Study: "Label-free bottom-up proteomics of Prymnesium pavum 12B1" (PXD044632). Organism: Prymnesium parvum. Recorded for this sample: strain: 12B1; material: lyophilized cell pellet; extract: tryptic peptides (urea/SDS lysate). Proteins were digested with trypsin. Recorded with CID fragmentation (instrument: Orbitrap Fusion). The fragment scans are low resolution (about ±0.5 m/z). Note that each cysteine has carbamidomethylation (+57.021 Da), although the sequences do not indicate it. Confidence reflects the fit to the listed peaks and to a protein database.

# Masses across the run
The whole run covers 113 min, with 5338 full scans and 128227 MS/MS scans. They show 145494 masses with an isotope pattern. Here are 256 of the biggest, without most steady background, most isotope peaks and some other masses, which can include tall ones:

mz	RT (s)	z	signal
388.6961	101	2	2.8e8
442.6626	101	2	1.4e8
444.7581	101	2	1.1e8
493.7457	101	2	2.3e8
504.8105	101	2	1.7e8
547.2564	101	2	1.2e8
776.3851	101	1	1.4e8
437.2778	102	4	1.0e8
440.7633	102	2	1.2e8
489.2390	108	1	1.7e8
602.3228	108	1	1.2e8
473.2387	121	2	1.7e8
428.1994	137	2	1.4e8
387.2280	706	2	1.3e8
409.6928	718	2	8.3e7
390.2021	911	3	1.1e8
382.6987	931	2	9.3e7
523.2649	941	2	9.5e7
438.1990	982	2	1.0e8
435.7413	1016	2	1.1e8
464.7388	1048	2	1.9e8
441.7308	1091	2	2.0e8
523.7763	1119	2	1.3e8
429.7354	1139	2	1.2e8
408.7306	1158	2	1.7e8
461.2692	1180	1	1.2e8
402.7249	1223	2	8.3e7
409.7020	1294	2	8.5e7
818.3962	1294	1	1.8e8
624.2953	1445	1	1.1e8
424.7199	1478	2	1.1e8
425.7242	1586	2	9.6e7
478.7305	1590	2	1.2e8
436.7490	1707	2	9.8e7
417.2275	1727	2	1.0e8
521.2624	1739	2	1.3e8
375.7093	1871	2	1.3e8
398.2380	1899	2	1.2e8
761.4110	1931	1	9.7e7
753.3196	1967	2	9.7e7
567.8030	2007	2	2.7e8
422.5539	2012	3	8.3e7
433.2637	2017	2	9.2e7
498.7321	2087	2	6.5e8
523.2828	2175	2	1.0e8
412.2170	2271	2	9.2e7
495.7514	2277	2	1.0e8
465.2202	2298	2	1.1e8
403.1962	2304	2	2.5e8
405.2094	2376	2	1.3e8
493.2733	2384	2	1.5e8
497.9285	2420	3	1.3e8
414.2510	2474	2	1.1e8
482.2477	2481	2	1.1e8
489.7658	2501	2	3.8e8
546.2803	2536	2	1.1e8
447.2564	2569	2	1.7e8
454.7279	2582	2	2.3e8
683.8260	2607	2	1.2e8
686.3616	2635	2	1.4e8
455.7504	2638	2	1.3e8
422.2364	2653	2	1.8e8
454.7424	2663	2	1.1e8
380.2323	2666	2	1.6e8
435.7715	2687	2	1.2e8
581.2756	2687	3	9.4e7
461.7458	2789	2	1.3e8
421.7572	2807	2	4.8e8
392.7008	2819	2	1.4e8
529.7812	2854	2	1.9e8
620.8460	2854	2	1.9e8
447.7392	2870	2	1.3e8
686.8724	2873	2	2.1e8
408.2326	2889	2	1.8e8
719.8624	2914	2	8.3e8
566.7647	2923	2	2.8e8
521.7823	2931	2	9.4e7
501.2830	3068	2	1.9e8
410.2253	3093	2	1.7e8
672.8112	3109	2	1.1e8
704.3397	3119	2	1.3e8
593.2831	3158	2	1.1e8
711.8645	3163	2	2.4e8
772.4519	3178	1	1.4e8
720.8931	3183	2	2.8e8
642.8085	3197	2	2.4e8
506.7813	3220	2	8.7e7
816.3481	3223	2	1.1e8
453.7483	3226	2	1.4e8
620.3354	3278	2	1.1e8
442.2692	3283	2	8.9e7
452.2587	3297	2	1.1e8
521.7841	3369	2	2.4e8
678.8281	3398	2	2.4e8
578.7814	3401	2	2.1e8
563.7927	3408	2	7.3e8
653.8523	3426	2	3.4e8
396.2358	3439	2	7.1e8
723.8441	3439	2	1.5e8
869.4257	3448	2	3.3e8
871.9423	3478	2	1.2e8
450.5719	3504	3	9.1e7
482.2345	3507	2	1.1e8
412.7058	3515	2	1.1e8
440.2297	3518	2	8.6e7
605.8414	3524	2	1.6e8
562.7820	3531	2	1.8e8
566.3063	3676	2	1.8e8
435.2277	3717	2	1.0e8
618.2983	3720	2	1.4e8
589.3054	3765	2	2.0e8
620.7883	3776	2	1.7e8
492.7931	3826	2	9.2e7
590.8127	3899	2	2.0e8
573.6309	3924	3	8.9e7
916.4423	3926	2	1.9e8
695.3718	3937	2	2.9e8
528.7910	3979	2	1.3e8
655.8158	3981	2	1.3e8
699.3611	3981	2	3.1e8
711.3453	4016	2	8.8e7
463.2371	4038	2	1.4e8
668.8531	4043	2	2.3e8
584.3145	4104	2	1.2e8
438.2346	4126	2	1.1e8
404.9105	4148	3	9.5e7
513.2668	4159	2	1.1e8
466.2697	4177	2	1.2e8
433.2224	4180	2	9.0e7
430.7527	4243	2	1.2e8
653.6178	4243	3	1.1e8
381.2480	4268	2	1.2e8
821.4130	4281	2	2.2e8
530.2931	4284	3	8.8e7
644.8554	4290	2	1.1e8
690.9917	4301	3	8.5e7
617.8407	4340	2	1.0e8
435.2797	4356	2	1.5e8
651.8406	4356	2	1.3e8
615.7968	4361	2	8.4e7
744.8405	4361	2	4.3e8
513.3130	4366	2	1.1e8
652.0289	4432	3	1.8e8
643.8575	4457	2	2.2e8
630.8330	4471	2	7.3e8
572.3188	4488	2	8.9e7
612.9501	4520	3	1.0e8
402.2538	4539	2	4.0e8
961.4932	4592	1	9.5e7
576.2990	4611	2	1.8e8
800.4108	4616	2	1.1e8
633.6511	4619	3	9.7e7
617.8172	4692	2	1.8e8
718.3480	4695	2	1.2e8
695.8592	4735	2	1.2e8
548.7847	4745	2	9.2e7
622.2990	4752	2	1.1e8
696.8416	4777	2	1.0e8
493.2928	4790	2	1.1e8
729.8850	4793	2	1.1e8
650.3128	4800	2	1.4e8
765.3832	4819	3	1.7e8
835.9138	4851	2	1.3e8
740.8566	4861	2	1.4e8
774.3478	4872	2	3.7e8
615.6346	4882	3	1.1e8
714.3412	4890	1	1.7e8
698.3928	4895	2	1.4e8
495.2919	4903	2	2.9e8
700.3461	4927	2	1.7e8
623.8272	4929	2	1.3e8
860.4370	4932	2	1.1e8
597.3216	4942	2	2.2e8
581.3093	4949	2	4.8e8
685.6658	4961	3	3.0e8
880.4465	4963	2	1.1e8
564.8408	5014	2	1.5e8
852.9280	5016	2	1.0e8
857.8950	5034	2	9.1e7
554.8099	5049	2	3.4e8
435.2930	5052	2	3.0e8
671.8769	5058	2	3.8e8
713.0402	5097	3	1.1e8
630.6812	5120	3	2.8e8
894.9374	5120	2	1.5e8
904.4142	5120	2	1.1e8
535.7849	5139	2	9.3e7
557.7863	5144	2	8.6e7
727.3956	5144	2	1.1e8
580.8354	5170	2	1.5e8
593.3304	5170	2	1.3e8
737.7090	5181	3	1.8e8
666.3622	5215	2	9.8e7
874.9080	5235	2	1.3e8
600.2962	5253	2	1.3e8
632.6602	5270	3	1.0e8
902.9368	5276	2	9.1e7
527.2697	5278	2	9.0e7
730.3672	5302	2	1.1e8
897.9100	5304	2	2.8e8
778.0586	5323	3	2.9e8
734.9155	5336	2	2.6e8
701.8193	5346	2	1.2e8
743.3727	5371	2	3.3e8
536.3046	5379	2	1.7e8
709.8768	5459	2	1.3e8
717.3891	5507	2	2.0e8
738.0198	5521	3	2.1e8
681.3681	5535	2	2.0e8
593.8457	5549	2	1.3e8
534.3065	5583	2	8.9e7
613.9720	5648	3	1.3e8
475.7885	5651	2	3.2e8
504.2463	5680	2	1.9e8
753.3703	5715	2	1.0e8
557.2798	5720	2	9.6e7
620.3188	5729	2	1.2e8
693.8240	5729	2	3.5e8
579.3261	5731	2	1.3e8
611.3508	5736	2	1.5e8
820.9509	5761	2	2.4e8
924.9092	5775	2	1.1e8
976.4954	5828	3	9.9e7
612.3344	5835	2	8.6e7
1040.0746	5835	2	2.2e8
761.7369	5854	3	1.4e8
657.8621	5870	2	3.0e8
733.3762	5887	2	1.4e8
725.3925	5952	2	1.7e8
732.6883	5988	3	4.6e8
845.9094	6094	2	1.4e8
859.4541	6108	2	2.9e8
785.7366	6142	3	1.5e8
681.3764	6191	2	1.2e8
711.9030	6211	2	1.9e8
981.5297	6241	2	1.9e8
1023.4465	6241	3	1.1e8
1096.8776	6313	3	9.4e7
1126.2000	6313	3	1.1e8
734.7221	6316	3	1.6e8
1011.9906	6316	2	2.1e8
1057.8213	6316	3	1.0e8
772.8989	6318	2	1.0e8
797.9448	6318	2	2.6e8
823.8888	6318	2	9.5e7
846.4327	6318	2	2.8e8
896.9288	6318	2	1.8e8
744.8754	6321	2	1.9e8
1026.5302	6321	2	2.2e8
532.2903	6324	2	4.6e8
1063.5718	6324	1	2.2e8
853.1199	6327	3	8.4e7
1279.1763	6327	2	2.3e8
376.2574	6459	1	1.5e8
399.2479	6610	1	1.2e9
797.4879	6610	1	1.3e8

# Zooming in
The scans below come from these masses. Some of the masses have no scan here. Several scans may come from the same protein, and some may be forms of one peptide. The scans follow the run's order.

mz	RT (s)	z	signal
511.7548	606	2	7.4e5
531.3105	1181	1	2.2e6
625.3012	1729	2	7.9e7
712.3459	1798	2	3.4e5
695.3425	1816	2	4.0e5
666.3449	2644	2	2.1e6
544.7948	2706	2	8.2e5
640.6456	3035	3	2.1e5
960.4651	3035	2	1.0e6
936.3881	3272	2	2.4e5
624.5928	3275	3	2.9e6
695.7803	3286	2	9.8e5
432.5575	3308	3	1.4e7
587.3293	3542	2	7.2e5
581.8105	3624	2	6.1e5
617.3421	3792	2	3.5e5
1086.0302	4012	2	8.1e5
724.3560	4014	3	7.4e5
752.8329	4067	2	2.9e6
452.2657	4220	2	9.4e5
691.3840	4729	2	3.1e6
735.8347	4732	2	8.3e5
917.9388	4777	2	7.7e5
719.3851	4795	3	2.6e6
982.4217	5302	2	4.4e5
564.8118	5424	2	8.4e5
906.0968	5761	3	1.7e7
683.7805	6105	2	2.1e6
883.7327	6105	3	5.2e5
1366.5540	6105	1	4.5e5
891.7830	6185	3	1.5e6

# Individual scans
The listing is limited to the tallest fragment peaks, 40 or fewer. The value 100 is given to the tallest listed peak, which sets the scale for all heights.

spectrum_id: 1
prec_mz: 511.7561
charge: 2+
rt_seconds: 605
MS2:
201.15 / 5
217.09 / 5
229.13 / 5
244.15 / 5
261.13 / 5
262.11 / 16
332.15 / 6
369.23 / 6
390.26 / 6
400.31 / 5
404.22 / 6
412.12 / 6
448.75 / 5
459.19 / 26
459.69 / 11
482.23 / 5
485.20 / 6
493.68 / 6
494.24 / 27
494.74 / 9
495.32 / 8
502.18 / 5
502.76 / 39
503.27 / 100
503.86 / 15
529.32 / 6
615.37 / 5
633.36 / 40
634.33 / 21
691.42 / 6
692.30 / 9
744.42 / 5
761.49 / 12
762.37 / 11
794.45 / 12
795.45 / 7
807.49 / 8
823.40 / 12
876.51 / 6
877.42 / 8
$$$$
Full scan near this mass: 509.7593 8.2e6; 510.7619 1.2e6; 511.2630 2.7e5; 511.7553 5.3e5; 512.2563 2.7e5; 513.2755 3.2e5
Suggested sequence: CTKPGFANK (confident, 98%)
Peak annotations: 261.13 y2, 262.11 b2, 332.15 y3, 390.26 b3, 502.76 precursor-H2O^2+, 615.37 y6-H2O, 633.36 y6, 634.33 y6 isotope, 691.42 b6, 761.49 y7, 876.51 b8

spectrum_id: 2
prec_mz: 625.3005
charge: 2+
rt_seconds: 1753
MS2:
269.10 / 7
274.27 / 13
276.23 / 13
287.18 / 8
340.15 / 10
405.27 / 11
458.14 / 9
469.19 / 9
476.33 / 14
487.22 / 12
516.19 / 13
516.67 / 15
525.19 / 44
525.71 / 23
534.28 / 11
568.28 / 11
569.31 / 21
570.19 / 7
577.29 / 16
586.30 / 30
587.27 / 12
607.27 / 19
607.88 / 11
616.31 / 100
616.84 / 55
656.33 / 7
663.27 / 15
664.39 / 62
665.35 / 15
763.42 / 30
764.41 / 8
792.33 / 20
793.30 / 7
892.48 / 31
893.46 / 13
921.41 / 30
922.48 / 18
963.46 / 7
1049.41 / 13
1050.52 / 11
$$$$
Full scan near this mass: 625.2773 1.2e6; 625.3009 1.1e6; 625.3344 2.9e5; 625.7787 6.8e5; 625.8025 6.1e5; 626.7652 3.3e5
Suggested sequence: ADATAGASESITR (leaning, 65%) or another sequence or form (doubtful, 35%)
Peak annotations: 276.23 y2, 469.19 b6-H2O, 476.33 y4, 487.22 b6, 616.31 precursor-H2O^2+, 763.42 y7, 764.41 y7 isotope

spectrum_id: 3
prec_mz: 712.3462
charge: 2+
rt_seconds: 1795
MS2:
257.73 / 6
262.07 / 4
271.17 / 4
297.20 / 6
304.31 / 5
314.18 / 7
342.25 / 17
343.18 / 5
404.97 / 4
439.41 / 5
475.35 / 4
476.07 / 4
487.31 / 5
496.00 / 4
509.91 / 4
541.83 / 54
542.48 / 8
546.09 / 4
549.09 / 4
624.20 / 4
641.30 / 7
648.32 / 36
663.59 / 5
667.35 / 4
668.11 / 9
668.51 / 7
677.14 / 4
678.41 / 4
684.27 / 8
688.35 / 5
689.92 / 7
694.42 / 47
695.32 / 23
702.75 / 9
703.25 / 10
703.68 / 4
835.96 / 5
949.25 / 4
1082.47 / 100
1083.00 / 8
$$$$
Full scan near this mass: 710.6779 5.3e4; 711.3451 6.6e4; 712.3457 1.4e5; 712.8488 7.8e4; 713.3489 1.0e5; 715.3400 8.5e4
Suggested sequence: AAAGAPPEAAAAGGEGR (confident, 99%)
Peak annotations: 271.17 b4, 314.18 a5, 342.25 b5, 439.41 b6, 475.35 y5, 541.83 y12^2+, 668.11 y16-H2O^2+, 688.35 y8, 703.25 precursor-H2O^2+, 1082.47 y12

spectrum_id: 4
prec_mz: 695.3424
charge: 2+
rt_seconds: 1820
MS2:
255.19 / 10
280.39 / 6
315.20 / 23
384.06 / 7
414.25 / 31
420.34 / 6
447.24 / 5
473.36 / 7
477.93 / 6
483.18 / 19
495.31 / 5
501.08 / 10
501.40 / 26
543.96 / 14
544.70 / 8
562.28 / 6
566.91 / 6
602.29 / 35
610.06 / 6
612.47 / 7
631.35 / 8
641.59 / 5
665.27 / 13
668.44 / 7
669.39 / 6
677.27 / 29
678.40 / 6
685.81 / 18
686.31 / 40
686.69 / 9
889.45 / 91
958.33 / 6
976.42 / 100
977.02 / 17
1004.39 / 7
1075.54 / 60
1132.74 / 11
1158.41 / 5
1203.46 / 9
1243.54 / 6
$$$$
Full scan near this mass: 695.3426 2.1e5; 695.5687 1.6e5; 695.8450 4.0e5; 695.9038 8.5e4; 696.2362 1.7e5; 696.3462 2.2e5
Suggested sequence: SVQVSPTEDATQK (confident, 99%)
Peak annotations: 315.20 b3, 414.25 b4, 447.24 y4, 473.36 a5, 483.18 b5-H2O, 501.40 b5, 562.28 y5, 602.29 y11^2+, 686.31 precursor-H2O^2+, 889.45 y8, 958.33 y9-H2O, 976.42 y9, 1075.54 y10, 1203.46 y11, 1243.54 b12

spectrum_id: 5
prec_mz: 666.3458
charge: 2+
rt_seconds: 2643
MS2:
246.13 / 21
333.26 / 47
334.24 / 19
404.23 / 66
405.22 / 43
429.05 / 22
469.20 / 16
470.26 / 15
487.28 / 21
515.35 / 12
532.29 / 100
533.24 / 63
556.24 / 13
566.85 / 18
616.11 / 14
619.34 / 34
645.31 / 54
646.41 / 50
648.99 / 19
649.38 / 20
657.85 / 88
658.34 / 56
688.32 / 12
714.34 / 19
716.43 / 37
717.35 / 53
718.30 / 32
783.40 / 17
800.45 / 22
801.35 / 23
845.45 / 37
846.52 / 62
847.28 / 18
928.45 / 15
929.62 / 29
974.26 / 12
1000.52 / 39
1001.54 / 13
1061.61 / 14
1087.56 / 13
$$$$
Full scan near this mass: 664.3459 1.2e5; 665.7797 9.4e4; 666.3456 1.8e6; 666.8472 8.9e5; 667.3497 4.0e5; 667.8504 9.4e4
Suggested sequence: LSASQEAIQASAR (confident, 99%)
Peak annotations: 246.13 y2, 333.26 y3, 404.23 y4, 469.20 b5-H2O, 487.28 b5, 515.35 y5-NH3, 532.29 y5, 645.31 y6, 716.43 y7, 783.40 b8-NH3, 800.45 b8, 845.45 y8, 928.45 b9

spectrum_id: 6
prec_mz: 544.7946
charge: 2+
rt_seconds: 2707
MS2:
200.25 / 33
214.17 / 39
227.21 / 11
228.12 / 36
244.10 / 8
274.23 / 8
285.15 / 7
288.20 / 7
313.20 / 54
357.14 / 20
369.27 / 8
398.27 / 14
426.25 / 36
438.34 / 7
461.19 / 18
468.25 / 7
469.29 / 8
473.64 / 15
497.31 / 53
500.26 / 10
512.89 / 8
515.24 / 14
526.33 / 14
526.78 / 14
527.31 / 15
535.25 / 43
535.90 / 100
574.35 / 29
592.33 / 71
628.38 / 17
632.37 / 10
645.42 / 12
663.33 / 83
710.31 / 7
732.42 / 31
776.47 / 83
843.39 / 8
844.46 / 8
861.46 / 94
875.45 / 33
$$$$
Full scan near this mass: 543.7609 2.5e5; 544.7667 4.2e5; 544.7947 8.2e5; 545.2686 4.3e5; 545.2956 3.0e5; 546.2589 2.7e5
Suggested sequence: VNVIAGCTVR (confident, 99%)
Peak annotations: 214.17 b2, 274.23 y2, 285.15 a3, 313.20 b3, 357.14 y3-H2O, 398.27 a4, 426.25 b4, 438.34 y8^2+, 469.29 a5, 497.31 b5, 526.33 a6, 535.25 y4, 535.90 precursor-H2O^2+, 574.35 y5-H2O, 592.33 y5, 645.42 y6-H2O, 663.33 y6, 776.47 y7, 875.45 y8

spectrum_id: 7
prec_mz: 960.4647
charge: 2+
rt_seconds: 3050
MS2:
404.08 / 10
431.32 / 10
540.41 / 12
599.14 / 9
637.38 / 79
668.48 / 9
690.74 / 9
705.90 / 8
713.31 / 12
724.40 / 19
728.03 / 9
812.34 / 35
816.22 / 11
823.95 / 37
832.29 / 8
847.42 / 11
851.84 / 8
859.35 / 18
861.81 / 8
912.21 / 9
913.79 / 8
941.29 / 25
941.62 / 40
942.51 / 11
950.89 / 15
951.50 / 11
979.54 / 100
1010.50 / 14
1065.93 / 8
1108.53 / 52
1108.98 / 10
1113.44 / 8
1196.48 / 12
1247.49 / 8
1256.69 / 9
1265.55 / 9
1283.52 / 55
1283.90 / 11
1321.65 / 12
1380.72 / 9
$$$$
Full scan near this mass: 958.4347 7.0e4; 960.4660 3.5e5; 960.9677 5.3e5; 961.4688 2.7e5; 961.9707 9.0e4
Suggested sequence: SDAPIDGGVEPASSPPPQAK (fairly confident, 90%)
Peak annotations: 540.41 y5, 599.14 b6, 637.38 y6, 713.31 b8, 724.40 y7, 812.34 b9, 823.95 y17^2+, 859.35 y18^2+, 941.62 b10, 942.51 b10 isotope, 951.50 precursor-H2O^2+, 979.54 y10, 1010.50 a11, 1108.53 y11, 1196.48 b13, 1247.49 y13-NH3, 1265.55 b14-H2O, 1283.52 b14, 1321.65 y14, 1380.72 b15

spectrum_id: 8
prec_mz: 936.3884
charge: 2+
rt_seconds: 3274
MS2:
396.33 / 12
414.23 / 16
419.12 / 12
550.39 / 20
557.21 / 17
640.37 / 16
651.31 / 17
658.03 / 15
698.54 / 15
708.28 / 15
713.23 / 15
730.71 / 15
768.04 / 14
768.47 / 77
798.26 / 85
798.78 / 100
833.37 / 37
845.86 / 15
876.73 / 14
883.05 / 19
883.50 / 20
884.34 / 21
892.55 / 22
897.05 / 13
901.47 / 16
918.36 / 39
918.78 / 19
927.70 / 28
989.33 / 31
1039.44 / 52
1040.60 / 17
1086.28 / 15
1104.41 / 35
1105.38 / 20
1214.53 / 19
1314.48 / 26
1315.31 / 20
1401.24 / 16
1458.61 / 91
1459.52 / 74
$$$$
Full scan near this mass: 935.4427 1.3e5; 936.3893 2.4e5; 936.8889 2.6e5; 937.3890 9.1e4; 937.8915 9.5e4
Suggested sequence: YLHGSCDGVDAGFGCTR (confident, 99%)
Peak annotations: 396.33 b3-H2O, 414.23 b3, 419.12 y3-NH3, 640.37 y5, 658.03 y12^2+, 768.47 y7, 798.26 y15^2+, 833.37 b7, 845.86 y16-H2O^2+, 883.50 y8, 927.70 precursor-H2O^2+, 989.33 b9, 1039.44 y10, 1040.60 y10 isotope, 1104.41 b10, 1105.38 b10 isotope, 1214.53 b12-H2O, 1314.48 y12, 1315.31 y12 isotope, 1458.61 y14, 1459.52 y14 isotope

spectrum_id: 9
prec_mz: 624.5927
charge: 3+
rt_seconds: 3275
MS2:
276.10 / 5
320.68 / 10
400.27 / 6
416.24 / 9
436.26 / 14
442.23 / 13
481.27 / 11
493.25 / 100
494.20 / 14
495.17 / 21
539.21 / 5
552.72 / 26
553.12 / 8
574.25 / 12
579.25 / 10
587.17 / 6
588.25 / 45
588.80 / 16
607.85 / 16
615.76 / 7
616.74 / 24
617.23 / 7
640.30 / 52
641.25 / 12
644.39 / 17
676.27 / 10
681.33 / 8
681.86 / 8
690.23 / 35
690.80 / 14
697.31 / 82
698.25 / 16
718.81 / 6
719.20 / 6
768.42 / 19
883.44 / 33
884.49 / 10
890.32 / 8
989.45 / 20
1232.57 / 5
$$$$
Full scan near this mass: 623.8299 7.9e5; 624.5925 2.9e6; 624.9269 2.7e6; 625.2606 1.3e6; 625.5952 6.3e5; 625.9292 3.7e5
Same neutral mass as scan 8, at another charge and at about the same time. The peaks in common include scan 8's b9, y5, y7 and y8.
Suggested sequence: YLHGSCDGVDAGFGCTR (confident, 99%)
Peak annotations: 276.10 y2, 320.68 y5^2+, 436.26 y3, 442.23 y8^2+, 493.25 y4, 494.20 y4 isotope, 495.17 b9^2+, 552.72 b10^2+, 579.25 b11-H2O^2+, 588.25 b11^2+, 607.85 b12-H2O^2+, 616.74 b12^2+, 640.30 y5, 641.25 y5 isotope, 681.33 b13-H2O^2+, 690.23 b13^2+, 697.31 y6, 698.25 y6 isotope, 719.20 b14^2+, 768.42 y7, 883.44 y8, 884.49 y8 isotope, 890.32 b8, 989.45 b9, 1232.57 b12

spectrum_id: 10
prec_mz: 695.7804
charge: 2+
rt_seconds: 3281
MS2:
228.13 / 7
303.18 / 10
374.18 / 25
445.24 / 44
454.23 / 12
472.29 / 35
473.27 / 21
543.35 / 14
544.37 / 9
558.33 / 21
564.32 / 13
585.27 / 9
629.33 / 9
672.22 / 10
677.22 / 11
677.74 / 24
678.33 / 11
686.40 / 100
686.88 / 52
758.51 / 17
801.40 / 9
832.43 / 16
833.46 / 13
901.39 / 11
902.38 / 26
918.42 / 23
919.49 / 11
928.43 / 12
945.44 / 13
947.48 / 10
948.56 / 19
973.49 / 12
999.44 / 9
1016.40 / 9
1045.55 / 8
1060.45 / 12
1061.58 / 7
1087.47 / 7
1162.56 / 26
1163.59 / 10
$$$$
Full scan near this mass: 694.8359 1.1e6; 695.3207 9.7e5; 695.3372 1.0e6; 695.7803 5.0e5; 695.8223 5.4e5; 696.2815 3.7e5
Suggested sequence: DGASSATESMCFK (confident, 99%)
Peak annotations: 303.18 a4, 454.23 y3, 585.27 y4, 672.22 y5, 686.40 precursor-H2O^2+, 801.40 y6, 902.38 y7, 973.49 y8, 1060.45 y9, 1061.58 y9 isotope

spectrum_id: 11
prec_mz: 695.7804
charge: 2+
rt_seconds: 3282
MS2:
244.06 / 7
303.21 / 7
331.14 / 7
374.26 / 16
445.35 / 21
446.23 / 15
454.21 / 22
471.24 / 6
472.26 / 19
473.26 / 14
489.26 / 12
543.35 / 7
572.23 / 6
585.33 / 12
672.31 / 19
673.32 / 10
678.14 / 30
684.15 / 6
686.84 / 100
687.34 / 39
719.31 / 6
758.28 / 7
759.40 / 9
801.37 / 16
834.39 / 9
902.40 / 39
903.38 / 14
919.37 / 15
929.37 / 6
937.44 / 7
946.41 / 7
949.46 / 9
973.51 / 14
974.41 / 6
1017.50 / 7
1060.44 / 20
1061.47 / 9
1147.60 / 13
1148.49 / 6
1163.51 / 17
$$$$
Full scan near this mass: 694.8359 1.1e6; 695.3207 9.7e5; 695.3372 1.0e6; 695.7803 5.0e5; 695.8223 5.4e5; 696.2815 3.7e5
Same precursor as scan 10 and at about the same time. Shared peaks include that scan's y3, y4, y5, y6, y7, y8 and y9.
Suggested sequence: DGASSATESMCFK (confident, 99%)
Peak annotations: 244.06 b3, 303.21 a4, 331.14 b4, 454.21 y3, 471.24 b6-H2O, 489.26 b6, 572.23 b7-H2O, 585.33 y4, 672.31 y5, 673.32 y5 isotope, 686.84 precursor-H2O^2+, 719.31 b8, 801.37 y6, 902.40 y7, 903.38 y7 isotope, 919.37 b10-H2O, 937.44 b10, 973.51 y8, 974.41 y8 isotope, 1060.44 y9, 1061.47 y9 isotope, 1147.60 y10, 1148.49 y10 isotope

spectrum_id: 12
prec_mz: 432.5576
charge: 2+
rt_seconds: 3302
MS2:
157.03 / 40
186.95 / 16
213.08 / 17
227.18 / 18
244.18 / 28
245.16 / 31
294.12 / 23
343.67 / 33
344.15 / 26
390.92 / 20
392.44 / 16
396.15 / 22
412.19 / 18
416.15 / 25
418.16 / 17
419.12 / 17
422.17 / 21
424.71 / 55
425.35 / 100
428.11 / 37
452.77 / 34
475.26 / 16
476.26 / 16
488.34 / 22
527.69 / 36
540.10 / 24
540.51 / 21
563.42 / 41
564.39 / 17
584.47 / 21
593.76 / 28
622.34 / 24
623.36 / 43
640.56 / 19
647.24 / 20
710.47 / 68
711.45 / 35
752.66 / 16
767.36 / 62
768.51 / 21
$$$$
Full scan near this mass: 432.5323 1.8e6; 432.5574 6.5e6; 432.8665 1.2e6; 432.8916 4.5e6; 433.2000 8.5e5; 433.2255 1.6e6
Suggested sequence: no reliable match

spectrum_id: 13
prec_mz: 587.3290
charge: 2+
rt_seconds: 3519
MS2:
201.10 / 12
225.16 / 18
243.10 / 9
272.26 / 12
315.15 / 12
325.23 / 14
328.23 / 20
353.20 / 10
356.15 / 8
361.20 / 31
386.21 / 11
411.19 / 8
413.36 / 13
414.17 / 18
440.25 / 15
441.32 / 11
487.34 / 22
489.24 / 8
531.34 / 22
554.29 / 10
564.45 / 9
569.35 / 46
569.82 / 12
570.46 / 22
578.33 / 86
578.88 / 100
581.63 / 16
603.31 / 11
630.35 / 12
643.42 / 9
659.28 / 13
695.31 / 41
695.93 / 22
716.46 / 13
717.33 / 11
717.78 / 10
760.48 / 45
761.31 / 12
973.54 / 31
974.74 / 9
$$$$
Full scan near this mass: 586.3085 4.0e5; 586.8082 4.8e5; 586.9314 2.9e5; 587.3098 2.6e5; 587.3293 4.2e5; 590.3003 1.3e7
Suggested sequence: TVNVTQGLSVR (confident, 99%)
Peak annotations: 201.10 b2, 315.15 b3, 361.20 y3, 386.21 a4, 414.17 b4, 487.34 y9^2+ or a5, 531.34 y5, 578.33 precursor-H2O^2+, 643.42 b6, 659.28 y6, 760.48 y7, 761.31 y7 isotope, 973.54 y9

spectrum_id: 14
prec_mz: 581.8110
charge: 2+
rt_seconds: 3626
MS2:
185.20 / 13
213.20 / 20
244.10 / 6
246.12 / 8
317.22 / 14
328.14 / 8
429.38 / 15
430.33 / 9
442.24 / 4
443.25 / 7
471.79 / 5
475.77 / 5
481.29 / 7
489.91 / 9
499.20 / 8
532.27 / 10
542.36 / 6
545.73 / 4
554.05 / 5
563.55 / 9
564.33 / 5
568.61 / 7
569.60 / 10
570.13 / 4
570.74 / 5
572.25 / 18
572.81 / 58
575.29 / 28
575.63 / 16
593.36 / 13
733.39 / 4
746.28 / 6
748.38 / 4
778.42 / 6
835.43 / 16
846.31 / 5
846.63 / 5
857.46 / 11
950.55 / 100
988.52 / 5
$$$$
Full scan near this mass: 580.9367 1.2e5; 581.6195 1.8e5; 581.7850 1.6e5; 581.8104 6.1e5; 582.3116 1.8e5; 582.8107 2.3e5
Suggested sequence: VLDGGQYLAAR (confident, 99%)
Peak annotations: 185.20 a2, 213.20 b2, 246.12 y2, 317.22 y3, 328.14 b3, 430.33 y4, 442.24 b5, 475.77 y9^2+, 532.27 y10^2+, 542.36 a6, 572.81 precursor-H2O^2+, 593.36 y5, 733.39 b7, 778.42 y7, 835.43 y8, 846.31 b8, 950.55 y9, 988.52 b10

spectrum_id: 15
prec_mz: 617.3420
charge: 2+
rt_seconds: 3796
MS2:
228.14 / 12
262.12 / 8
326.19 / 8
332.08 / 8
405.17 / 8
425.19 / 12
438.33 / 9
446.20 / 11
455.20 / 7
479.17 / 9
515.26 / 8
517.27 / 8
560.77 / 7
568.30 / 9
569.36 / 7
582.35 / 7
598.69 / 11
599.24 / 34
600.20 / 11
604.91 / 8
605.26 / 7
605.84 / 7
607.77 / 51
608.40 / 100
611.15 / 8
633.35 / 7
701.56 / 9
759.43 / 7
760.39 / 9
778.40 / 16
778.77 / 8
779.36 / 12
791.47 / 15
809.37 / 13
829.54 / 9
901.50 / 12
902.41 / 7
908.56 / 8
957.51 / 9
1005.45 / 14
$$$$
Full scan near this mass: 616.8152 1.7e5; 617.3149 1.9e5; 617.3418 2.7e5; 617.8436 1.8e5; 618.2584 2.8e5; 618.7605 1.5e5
Suggested sequence: LYQQALQLEK (confident, 99%)
Peak annotations: 405.17 b3, 479.17 y8^2+, 515.26 b4-H2O, 517.27 y4, 560.77 y9^2+, 608.40 precursor-H2O^2+, 701.56 y6, 829.54 y7, 957.51 y8

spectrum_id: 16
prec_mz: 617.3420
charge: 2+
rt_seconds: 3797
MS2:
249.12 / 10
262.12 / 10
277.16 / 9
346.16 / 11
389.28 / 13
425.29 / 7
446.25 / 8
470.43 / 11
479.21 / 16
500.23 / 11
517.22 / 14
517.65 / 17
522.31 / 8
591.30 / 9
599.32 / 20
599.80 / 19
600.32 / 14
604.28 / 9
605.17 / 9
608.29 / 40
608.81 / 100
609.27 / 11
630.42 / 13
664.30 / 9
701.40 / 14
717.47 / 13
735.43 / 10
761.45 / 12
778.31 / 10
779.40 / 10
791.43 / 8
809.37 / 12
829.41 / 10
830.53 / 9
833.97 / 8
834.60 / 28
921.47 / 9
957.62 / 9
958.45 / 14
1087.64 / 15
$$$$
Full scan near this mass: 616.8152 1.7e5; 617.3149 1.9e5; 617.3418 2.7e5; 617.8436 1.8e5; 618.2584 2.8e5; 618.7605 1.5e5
Same precursor as scan 15 and at about the same time. Recurring here: scan 15's y4, y6, y7 and y8.
Suggested sequence: LYQQALQLEK (confident, 99%)
Peak annotations: 249.12 a2, 277.16 b2, 389.28 y3, 500.23 y4-NH3, 517.22 y4, 604.28 b5, 608.81 precursor-H2O^2+, 630.42 y5, 701.40 y6, 717.47 b6, 829.41 y7, 957.62 y8, 958.45 b8, 1087.64 b9

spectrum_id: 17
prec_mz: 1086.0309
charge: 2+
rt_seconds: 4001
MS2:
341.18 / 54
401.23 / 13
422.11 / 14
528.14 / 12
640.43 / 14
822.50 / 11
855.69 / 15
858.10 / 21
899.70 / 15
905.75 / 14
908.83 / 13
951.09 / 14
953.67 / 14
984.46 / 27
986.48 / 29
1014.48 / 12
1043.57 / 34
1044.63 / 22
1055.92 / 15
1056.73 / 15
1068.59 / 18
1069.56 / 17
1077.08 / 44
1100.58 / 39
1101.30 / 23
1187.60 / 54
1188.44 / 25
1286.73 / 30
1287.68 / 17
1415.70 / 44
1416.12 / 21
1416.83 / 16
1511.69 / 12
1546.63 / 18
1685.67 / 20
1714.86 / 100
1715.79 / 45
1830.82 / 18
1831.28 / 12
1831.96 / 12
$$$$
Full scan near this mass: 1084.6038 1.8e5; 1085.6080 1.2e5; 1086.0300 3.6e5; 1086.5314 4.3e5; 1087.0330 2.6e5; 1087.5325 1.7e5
Suggested sequence: QAVGTPAMEVSGGSSTAAVEPPK (confident, 99%)
Peak annotations: 341.18 y3, 640.43 y6, 858.10 y18^2+, 984.46 b10, 986.48 y10, 1043.57 y11, 1044.63 y11 isotope, 1077.08 precursor-H2O^2+, 1100.58 y12, 1187.60 y13, 1188.44 y13 isotope, 1286.73 y14, 1287.68 y14 isotope, 1415.70 y15, 1546.63 y16, 1714.86 y18, 1715.79 y18 isotope, 1830.82 b20

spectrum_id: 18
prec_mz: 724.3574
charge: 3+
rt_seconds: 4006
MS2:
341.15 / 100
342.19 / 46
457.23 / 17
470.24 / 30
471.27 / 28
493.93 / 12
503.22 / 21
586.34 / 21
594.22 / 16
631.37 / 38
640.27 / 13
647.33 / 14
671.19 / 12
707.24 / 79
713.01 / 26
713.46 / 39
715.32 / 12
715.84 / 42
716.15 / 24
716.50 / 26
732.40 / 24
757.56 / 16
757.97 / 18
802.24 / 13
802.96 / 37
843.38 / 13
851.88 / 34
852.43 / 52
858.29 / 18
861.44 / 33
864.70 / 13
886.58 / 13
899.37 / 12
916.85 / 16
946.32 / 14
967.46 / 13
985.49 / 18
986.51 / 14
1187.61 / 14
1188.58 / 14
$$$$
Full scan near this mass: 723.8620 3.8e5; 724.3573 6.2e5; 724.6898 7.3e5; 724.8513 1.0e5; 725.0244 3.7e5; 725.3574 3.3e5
The same neutral mass as scan 17, in a different charge state and at about the same time. Recurring here: scan 17's y3, y6, y13 and y18^2+.
Suggested sequence: QAVGTPAMEVSGGSSTAAVEPPK (fairly confident, 90%)
Peak annotations: 341.15 y3, 457.23 b5, 470.24 y4, 493.93 y10^2+, 594.22 y13^2+, 640.27 y6, 757.56 b17-H2O^2+, 802.24 b18^2+, 851.88 b19^2+, 858.29 y18^2+, 899.37 y9, 967.46 b10-NH3, 1187.61 y13

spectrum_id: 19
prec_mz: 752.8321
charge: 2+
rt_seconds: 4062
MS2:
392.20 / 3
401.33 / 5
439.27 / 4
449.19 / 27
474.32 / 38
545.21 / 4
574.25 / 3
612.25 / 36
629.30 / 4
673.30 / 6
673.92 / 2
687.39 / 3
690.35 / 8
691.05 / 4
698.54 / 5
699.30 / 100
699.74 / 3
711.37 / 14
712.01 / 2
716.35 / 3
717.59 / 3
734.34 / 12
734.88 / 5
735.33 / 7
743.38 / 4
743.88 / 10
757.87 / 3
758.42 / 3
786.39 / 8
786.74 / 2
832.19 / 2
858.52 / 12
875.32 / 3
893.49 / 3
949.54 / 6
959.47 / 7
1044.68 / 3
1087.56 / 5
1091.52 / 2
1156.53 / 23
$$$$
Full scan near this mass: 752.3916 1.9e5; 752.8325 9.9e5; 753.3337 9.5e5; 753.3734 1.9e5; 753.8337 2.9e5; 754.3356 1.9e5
Suggested sequence: unassigned

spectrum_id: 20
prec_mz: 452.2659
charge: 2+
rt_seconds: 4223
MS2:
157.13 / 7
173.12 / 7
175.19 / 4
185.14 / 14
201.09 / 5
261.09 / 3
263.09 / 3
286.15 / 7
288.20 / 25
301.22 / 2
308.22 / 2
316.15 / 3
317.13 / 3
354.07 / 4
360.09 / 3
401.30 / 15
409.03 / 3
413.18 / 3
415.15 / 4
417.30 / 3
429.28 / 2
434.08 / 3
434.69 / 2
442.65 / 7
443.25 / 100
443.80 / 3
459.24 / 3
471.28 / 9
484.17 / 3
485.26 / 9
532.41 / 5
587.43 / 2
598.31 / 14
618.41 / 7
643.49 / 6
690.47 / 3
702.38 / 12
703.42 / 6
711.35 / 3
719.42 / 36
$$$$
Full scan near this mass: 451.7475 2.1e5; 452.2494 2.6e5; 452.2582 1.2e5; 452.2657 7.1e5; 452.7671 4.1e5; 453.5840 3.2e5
Suggested sequence: ALTFPLNK (fairly confident, 95%)
Peak annotations: 157.13 a2, 185.14 b2, 261.09 y2, 286.15 b3, 415.15 b4-H2O, 443.25 precursor-H2O^2+, 471.28 y4, 618.41 y5, 643.49 b6, 702.38 y6-NH3, 703.42 y6-NH3 isotope, 719.42 y6

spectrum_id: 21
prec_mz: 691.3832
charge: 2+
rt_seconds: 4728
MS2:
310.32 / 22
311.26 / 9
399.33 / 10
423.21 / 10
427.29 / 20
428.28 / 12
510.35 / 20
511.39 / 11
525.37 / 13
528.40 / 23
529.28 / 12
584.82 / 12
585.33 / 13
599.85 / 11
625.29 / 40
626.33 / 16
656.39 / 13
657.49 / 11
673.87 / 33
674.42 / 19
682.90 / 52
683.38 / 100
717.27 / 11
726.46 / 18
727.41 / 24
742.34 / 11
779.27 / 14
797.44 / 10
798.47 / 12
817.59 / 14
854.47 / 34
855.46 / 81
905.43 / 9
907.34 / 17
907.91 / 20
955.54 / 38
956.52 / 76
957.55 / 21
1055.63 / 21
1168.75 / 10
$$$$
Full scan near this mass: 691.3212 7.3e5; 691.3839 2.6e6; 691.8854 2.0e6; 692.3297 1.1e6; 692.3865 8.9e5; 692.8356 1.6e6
Suggested sequence: LTLVTGATTTTFR (confident, 99%)
Peak annotations: 310.32 b3-H2O, 399.33 a4 or y7^2+, 423.21 y3, 427.29 b4, 510.35 b5-H2O, 528.40 b5, 584.82 y11^2+, 585.33 b6, 625.29 y5, 626.33 y5 isotope, 656.39 b7, 726.46 y6, 797.44 y7, 854.47 y8, 955.54 y9

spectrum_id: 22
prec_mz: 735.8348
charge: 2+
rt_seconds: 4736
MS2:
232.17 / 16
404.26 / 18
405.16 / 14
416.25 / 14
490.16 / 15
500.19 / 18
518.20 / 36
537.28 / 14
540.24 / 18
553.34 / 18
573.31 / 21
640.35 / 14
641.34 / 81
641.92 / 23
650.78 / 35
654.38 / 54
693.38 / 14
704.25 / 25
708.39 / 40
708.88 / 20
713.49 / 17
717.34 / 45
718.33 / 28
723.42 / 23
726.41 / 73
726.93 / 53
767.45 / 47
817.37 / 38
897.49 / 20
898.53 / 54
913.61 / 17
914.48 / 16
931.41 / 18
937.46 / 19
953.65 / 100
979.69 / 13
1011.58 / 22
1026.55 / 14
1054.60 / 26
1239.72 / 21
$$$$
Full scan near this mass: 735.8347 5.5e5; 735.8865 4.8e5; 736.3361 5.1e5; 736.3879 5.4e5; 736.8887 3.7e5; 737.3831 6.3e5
Suggested sequence: AVCELMLNDYSR (confident, 99%)
Peak annotations: 540.24 y4, 573.31 b5, 641.92 y10-H2O^2+, 650.78 y10^2+, 654.38 y5, 704.25 b6, 726.41 precursor-H2O^2+, 767.45 y6, 817.37 b7, 898.53 y7, 913.61 b8-H2O, 931.41 b8, 1011.58 y8

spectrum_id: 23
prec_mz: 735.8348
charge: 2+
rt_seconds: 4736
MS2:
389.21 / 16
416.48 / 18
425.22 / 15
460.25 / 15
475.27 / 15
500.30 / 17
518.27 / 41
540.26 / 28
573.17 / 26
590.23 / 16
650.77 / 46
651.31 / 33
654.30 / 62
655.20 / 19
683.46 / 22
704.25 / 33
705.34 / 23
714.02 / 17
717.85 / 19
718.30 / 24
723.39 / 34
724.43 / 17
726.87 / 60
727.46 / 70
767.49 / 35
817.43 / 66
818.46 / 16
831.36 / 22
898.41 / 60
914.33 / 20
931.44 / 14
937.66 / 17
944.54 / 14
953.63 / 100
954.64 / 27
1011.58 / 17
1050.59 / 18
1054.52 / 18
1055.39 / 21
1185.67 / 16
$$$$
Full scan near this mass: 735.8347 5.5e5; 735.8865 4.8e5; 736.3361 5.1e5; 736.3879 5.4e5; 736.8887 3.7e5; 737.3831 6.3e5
The same precursor as scan 22 and at about the same time. Recurring here: scan 22's b7, b8, y4, y5, y6, y7, y8 and y10^2+.
Suggested sequence: AVCELMLNDYSR (confident, 99%)
Peak annotations: 425.22 y3, 460.25 b4, 540.26 y4, 573.17 b5, 650.77 y10^2+, 654.30 y5, 655.20 y5 isotope, 704.25 b6, 726.87 precursor-H2O^2+, 767.49 y6, 817.43 b7, 818.46 b7 isotope, 898.41 y7, 914.33 b8-NH3, 931.44 b8, 1011.58 y8

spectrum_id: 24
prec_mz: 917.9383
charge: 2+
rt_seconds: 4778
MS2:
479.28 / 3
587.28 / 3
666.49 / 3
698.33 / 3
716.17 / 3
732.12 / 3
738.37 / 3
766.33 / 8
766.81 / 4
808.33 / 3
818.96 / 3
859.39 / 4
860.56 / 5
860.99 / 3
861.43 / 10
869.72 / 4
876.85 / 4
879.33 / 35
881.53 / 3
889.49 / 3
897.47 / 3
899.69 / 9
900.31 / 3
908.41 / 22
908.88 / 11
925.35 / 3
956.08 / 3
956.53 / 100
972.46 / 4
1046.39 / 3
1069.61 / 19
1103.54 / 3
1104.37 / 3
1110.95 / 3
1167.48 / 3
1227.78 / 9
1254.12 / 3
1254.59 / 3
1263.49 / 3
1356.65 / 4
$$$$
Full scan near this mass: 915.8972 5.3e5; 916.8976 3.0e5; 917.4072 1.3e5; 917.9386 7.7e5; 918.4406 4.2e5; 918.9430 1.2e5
Suggested sequence: YEADESALPSAELGGAVR (fairly confident, 90%)
Peak annotations: 738.37 a7, 766.33 b7, 859.39 y9, 861.43 b8-H2O, 879.33 b8, 908.88 precursor-H2O^2+, 956.53 y10, 1069.61 y11, 1227.78 y13, 1263.49 b12, 1356.65 y14

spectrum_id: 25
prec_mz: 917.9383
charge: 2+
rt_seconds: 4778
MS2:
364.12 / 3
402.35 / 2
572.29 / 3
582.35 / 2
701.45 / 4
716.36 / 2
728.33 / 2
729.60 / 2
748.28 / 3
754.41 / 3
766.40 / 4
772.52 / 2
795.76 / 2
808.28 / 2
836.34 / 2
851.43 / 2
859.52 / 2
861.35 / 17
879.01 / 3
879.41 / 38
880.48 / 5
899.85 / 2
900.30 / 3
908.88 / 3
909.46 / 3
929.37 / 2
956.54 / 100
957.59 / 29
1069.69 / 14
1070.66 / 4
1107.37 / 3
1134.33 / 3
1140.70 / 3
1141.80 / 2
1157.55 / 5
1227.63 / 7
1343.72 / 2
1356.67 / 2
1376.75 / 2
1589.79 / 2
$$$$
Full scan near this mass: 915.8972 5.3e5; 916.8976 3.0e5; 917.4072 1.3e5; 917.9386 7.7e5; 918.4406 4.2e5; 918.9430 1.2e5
Same precursor as scan 24 and at about the same time. Shared peaks include that scan's b7, b8, y9, y10, y11, y13 and y14.
Suggested sequence: YEADESALPSAELGGAVR (confident, 99%)
Peak annotations: 364.12 b3, 402.35 y4, 572.29 y6, 701.45 y7, 748.28 b7-H2O, 754.41 y8-H2O, 766.40 b7, 772.52 y8, 851.43 a8, 859.52 y9, 861.35 b8-H2O, 879.41 b8, 880.48 b8 isotope, 908.88 precursor-H2O^2+, 956.54 y10, 957.59 y10 isotope, 1069.69 y11, 1070.66 y11 isotope, 1134.33 b11, 1140.70 y12, 1141.80 y12 isotope, 1227.63 y13, 1356.67 y14, 1376.75 b13

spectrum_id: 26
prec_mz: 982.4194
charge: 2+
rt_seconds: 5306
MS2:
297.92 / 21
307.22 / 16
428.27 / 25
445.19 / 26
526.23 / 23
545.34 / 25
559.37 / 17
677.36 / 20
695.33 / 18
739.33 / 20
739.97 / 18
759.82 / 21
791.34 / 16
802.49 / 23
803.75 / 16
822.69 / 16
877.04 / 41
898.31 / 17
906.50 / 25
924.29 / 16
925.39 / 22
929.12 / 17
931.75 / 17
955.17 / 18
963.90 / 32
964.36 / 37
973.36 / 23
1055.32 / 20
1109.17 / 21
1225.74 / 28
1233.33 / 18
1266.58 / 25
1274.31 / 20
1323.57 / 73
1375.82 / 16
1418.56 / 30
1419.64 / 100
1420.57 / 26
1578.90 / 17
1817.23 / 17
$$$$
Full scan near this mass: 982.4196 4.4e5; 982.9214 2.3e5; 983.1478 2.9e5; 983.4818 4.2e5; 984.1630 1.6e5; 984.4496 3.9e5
Suggested sequence: NPGGDEAGPWCYTMGPVR (fairly confident, 90%)
Peak annotations: 428.27 y4, 559.37 y5, 877.04 y16^2+, 925.39 y17^2+, 964.36 b10-NH3, 973.36 precursor-H2O^2+, 1266.58 y10, 1323.57 y11

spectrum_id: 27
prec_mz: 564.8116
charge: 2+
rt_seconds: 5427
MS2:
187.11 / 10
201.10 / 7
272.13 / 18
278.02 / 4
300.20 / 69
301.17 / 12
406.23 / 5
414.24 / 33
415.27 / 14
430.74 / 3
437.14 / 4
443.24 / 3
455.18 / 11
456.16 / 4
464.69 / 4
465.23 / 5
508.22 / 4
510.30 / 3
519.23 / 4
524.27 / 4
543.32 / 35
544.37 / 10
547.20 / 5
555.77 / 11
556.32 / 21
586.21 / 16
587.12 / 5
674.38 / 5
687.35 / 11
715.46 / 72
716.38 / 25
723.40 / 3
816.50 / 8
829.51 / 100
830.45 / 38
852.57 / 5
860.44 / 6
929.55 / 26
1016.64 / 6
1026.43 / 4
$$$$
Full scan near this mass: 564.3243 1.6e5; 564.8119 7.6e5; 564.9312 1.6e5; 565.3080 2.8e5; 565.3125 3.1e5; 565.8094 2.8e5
Suggested sequence: LWNPVLQMK (confident, 99%)
Peak annotations: 272.13 a2, 300.20 b2, 406.23 y3, 414.24 b3, 508.22 y8^2+, 519.23 y4, 555.77 precursor-H2O^2+, 715.46 y6, 716.38 y6 isotope, 723.40 b6, 829.51 y7, 830.45 y7 isotope

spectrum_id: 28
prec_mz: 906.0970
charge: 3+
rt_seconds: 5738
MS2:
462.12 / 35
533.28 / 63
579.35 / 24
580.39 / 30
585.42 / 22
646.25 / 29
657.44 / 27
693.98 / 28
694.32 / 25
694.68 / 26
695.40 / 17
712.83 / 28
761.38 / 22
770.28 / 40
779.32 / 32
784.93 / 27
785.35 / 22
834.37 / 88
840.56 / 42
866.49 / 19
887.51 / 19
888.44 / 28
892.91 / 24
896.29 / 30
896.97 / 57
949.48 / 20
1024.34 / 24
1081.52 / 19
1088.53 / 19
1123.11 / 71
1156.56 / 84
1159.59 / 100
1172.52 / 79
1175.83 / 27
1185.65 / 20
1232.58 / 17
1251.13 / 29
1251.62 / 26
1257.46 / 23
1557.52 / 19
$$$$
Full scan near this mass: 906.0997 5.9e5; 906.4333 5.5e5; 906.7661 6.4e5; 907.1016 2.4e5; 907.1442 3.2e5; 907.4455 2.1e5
Suggested sequence: no confident match

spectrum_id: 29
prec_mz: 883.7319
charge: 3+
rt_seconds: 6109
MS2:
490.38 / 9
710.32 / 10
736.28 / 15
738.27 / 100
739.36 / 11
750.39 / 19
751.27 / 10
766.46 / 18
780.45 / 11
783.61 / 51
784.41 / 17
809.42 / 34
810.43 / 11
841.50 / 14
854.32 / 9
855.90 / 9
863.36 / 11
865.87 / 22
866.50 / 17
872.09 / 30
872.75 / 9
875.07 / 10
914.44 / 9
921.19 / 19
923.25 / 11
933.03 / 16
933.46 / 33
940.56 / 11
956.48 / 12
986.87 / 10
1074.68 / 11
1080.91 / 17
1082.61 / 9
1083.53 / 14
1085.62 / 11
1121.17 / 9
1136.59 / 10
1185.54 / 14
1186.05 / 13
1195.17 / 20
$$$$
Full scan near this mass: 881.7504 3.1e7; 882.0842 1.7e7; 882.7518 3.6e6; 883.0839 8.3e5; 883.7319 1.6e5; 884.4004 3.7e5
Suggested sequence: FLFTSSTACLGPVADDSAAPDDYTK (fairly confident, 90%)
Peak annotations: 738.27 y6, 739.36 y6 isotope, 766.46 b7-H2O, 809.42 y7, 810.43 y7 isotope, 863.36 y8-NH3, 921.19 b18^2+, 933.46 y18^2+, 956.48 b19^2+, 1082.61 y10, 1185.54 b11, 1195.17 y23^2+

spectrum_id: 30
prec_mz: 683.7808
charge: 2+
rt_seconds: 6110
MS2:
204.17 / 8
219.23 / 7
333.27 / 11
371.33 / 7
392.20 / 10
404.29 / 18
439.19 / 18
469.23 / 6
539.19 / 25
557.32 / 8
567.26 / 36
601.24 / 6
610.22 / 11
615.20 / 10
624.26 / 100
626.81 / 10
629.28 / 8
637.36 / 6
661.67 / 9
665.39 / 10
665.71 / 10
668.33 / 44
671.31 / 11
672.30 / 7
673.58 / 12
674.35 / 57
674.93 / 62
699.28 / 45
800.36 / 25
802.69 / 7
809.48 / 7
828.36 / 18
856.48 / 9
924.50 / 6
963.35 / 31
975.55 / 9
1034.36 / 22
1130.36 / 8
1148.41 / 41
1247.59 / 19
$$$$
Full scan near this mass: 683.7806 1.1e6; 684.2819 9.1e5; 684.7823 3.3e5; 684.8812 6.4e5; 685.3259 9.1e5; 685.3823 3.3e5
Suggested sequence: EDFFCTYAGGVT (confident, 99%)
Peak annotations: 219.23 y2, 333.27 y4, 392.20 b3, 404.29 y5, 539.19 b4, 567.26 y6, 668.33 y7, 671.31 a5, 674.93 precursor-H2O^2+, 699.28 b5, 800.36 b6, 828.36 y8, 963.35 b7, 975.55 y9, 1034.36 b8, 1130.36 b10-H2O, 1148.41 b10, 1247.59 b11

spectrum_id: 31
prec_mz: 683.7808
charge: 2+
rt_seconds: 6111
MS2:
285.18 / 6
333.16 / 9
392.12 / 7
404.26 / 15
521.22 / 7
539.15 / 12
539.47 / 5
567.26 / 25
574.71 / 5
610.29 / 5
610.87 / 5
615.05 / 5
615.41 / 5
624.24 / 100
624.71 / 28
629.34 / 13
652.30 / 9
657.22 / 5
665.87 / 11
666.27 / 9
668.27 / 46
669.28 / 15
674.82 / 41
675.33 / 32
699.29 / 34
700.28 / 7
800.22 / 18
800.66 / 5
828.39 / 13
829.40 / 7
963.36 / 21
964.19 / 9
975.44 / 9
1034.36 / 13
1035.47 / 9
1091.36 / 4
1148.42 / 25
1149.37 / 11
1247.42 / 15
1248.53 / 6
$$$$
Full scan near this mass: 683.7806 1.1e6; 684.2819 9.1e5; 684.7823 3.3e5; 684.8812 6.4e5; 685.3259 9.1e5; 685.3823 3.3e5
Same precursor as scan 30 and at about the same time. The peaks in common include that scan's b10, b11, y4, y5, y6, y7, y8 and y9.
Suggested sequence: EDFFCTYAGGVT (confident, 99%)
Peak annotations: 333.16 y4, 392.12 b3, 404.26 y5, 521.22 b4-H2O, 539.15 b4, 567.26 y6, 668.27 y7, 669.28 y7 isotope, 674.82 precursor-H2O^2+, 699.29 b5, 700.28 b5 isotope, 800.22 b6, 828.39 y8, 829.40 y8 isotope, 963.36 b7, 964.19 b7 isotope, 975.44 y9, 1034.36 b8, 1035.47 b8 isotope, 1091.36 b9, 1148.42 b10, 1149.37 b10 isotope, 1247.42 b11, 1248.53 b11 isotope

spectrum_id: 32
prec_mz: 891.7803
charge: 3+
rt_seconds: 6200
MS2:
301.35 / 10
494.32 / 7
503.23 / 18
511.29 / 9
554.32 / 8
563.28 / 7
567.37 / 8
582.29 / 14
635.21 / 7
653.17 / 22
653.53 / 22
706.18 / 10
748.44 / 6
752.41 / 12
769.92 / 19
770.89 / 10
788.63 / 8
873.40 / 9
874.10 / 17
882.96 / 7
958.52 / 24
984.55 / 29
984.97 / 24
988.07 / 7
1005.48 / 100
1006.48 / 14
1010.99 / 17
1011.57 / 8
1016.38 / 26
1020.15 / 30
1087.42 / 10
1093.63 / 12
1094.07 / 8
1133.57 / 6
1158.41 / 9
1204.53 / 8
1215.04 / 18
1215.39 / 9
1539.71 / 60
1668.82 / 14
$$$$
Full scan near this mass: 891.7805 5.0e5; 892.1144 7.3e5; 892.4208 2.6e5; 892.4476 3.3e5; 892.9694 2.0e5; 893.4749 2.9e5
Suggested sequence: ALGGLVAAPFLDESQAQPGVDSSGTSAK (fairly confident, 90%)
Peak annotations: 503.23 y11^2+, 511.29 b6, 554.32 a7, 563.28 b12^2+, 567.37 y12^2+, 582.29 b7, 635.21 b8-H2O, 653.17 b8, 752.41 y8, 1005.48 y11, 1006.48 y11 isotope, 1010.99 y20^2+, 1133.57 y12, 1204.53 y13, 1668.82 b17

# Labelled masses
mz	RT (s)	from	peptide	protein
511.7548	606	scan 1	CTKPGFANK	ShK domain-containing protein (A0AB34JGU2)
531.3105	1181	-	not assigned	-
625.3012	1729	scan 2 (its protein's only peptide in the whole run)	ADATAGASESITR (uncertain)	Uncharacterized protein (A0AB34K1Y5), if the peptide is right (rests on one peptide)
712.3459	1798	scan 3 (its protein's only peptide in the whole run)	AAAGAPPEAAAAGGEGR	PDZ domain-containing protein (A0AB34J0Q9) (rests on one peptide)
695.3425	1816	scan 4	SVQVSPTEDATQK	H(+)-exporting diphosphatase (A0AB34J093)
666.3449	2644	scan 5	LSASQEAIQASAR	H(+)-exporting diphosphatase (A0AB34J093)
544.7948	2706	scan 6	VNVIAGCTVR	ShK domain-containing protein (A0AB34JGU2)
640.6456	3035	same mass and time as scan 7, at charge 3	SDAPIDGGVEPASSPPPQAK	Uncharacterized protein (A0AB34J1B5)
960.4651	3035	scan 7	SDAPIDGGVEPASSPPPQAK	Uncharacterized protein (A0AB34J1B5)
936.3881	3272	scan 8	YLHGSCDGVDAGFGCTR	ShK domain-containing protein (A0AB34JGU2)
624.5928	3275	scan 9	YLHGSCDGVDAGFGCTR	ShK domain-containing protein (A0AB34JGU2)
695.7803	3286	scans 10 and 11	DGASSATESMCFK	ShK domain-containing protein (A0AB34JGU2)
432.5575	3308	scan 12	not assigned	-
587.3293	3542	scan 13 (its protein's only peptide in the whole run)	TVNVTQGLSVR	Uncharacterized protein (A0AB34IV15) (rests on one peptide)
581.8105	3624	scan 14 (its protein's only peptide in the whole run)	VLDGGQYLAAR	Fatty acid hydroxylase domain-containing protein (A0AB34K074) (rests on one peptide)
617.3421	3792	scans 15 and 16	LYQQALQLEK	DUF5745 domain-containing protein (A0AB34IHG1)
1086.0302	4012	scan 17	QAVGTPAMEVSGGSSTAAVEPPK	Uncharacterized protein (A0AB34J1B5)
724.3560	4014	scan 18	QAVGTPAMEVSGGSSTAAVEPPK	Uncharacterized protein (A0AB34J1B5)
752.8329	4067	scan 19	not assigned	-
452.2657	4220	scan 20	ALTFPLNK	Uncharacterized protein (A0AB34J1B5)
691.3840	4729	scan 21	LTLVTGATTTTFR	Uncharacterized protein (A0AB34JK58)
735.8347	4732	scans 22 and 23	AVCELMLNDYSR	NAD-dependent epimerase/dehydratase domain-containing protein (A0AB34JD28)
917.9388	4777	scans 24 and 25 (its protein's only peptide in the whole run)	YEADESALPSAELGGAVR	START domain-containing protein (A0AB34IZF8) (rests on one peptide)
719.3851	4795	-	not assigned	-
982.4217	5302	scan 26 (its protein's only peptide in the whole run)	NPGGDEAGPWCYTMGPVR	Kringle domain-containing protein (A0AB34KB60) (rests on one peptide)
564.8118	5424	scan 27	LWNPVLQMK	NAD-dependent epimerase/dehydratase domain-containing protein (A0AB34JD28)
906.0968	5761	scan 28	not assigned	-
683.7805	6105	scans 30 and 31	EDFFCTYAGGVT	ShK domain-containing protein (A0AB34JGU2)
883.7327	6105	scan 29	FLFTSSTACLGPVADDSAAPDDYTK	NAD-dependent epimerase/dehydratase domain-containing protein (A0AB34JD28)
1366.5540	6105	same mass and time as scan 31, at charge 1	EDFFCTYAGGVT	ShK domain-containing protein (A0AB34JGU2)
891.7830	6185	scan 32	ALGGLVAAPFLDESQAQPGVDSSGTSAK	H(+)-exporting diphosphatase (A0AB34J093)

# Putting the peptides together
- Scans 1, 6, 8, 9, 10, 11, 30 and 31: 5 peptides of ShK domain-containing protein (AB1Y20_021899, A0AB34JGU2). These scans cover residues 77-85, 116-128, 421-432, 464-473 and 485-501 of its 590 residues.
- Scans 4, 5 and 32: 3 peptides of H(+)-exporting diphosphatase (AB1Y20_004813, A0AB34J093). These scans cover residues 107-134, 243-255 and 554-566 of its 1432 residues.
- Scans 7, 17, 18 and 20: 3 peptides of Uncharacterized protein (AB1Y20_006771, A0AB34J1B5). These scans cover residues 277-284, 475-497 and 558-577 of its 589 residues.
- Scans 22, 23, 27 and 29: 3 peptides of NAD-dependent epimerase/dehydratase domain-containing protein (AB1Y20_022982, A0AB34JD28). These scans cover residues 27-35, 129-153 and 165-176 of its 349 residues.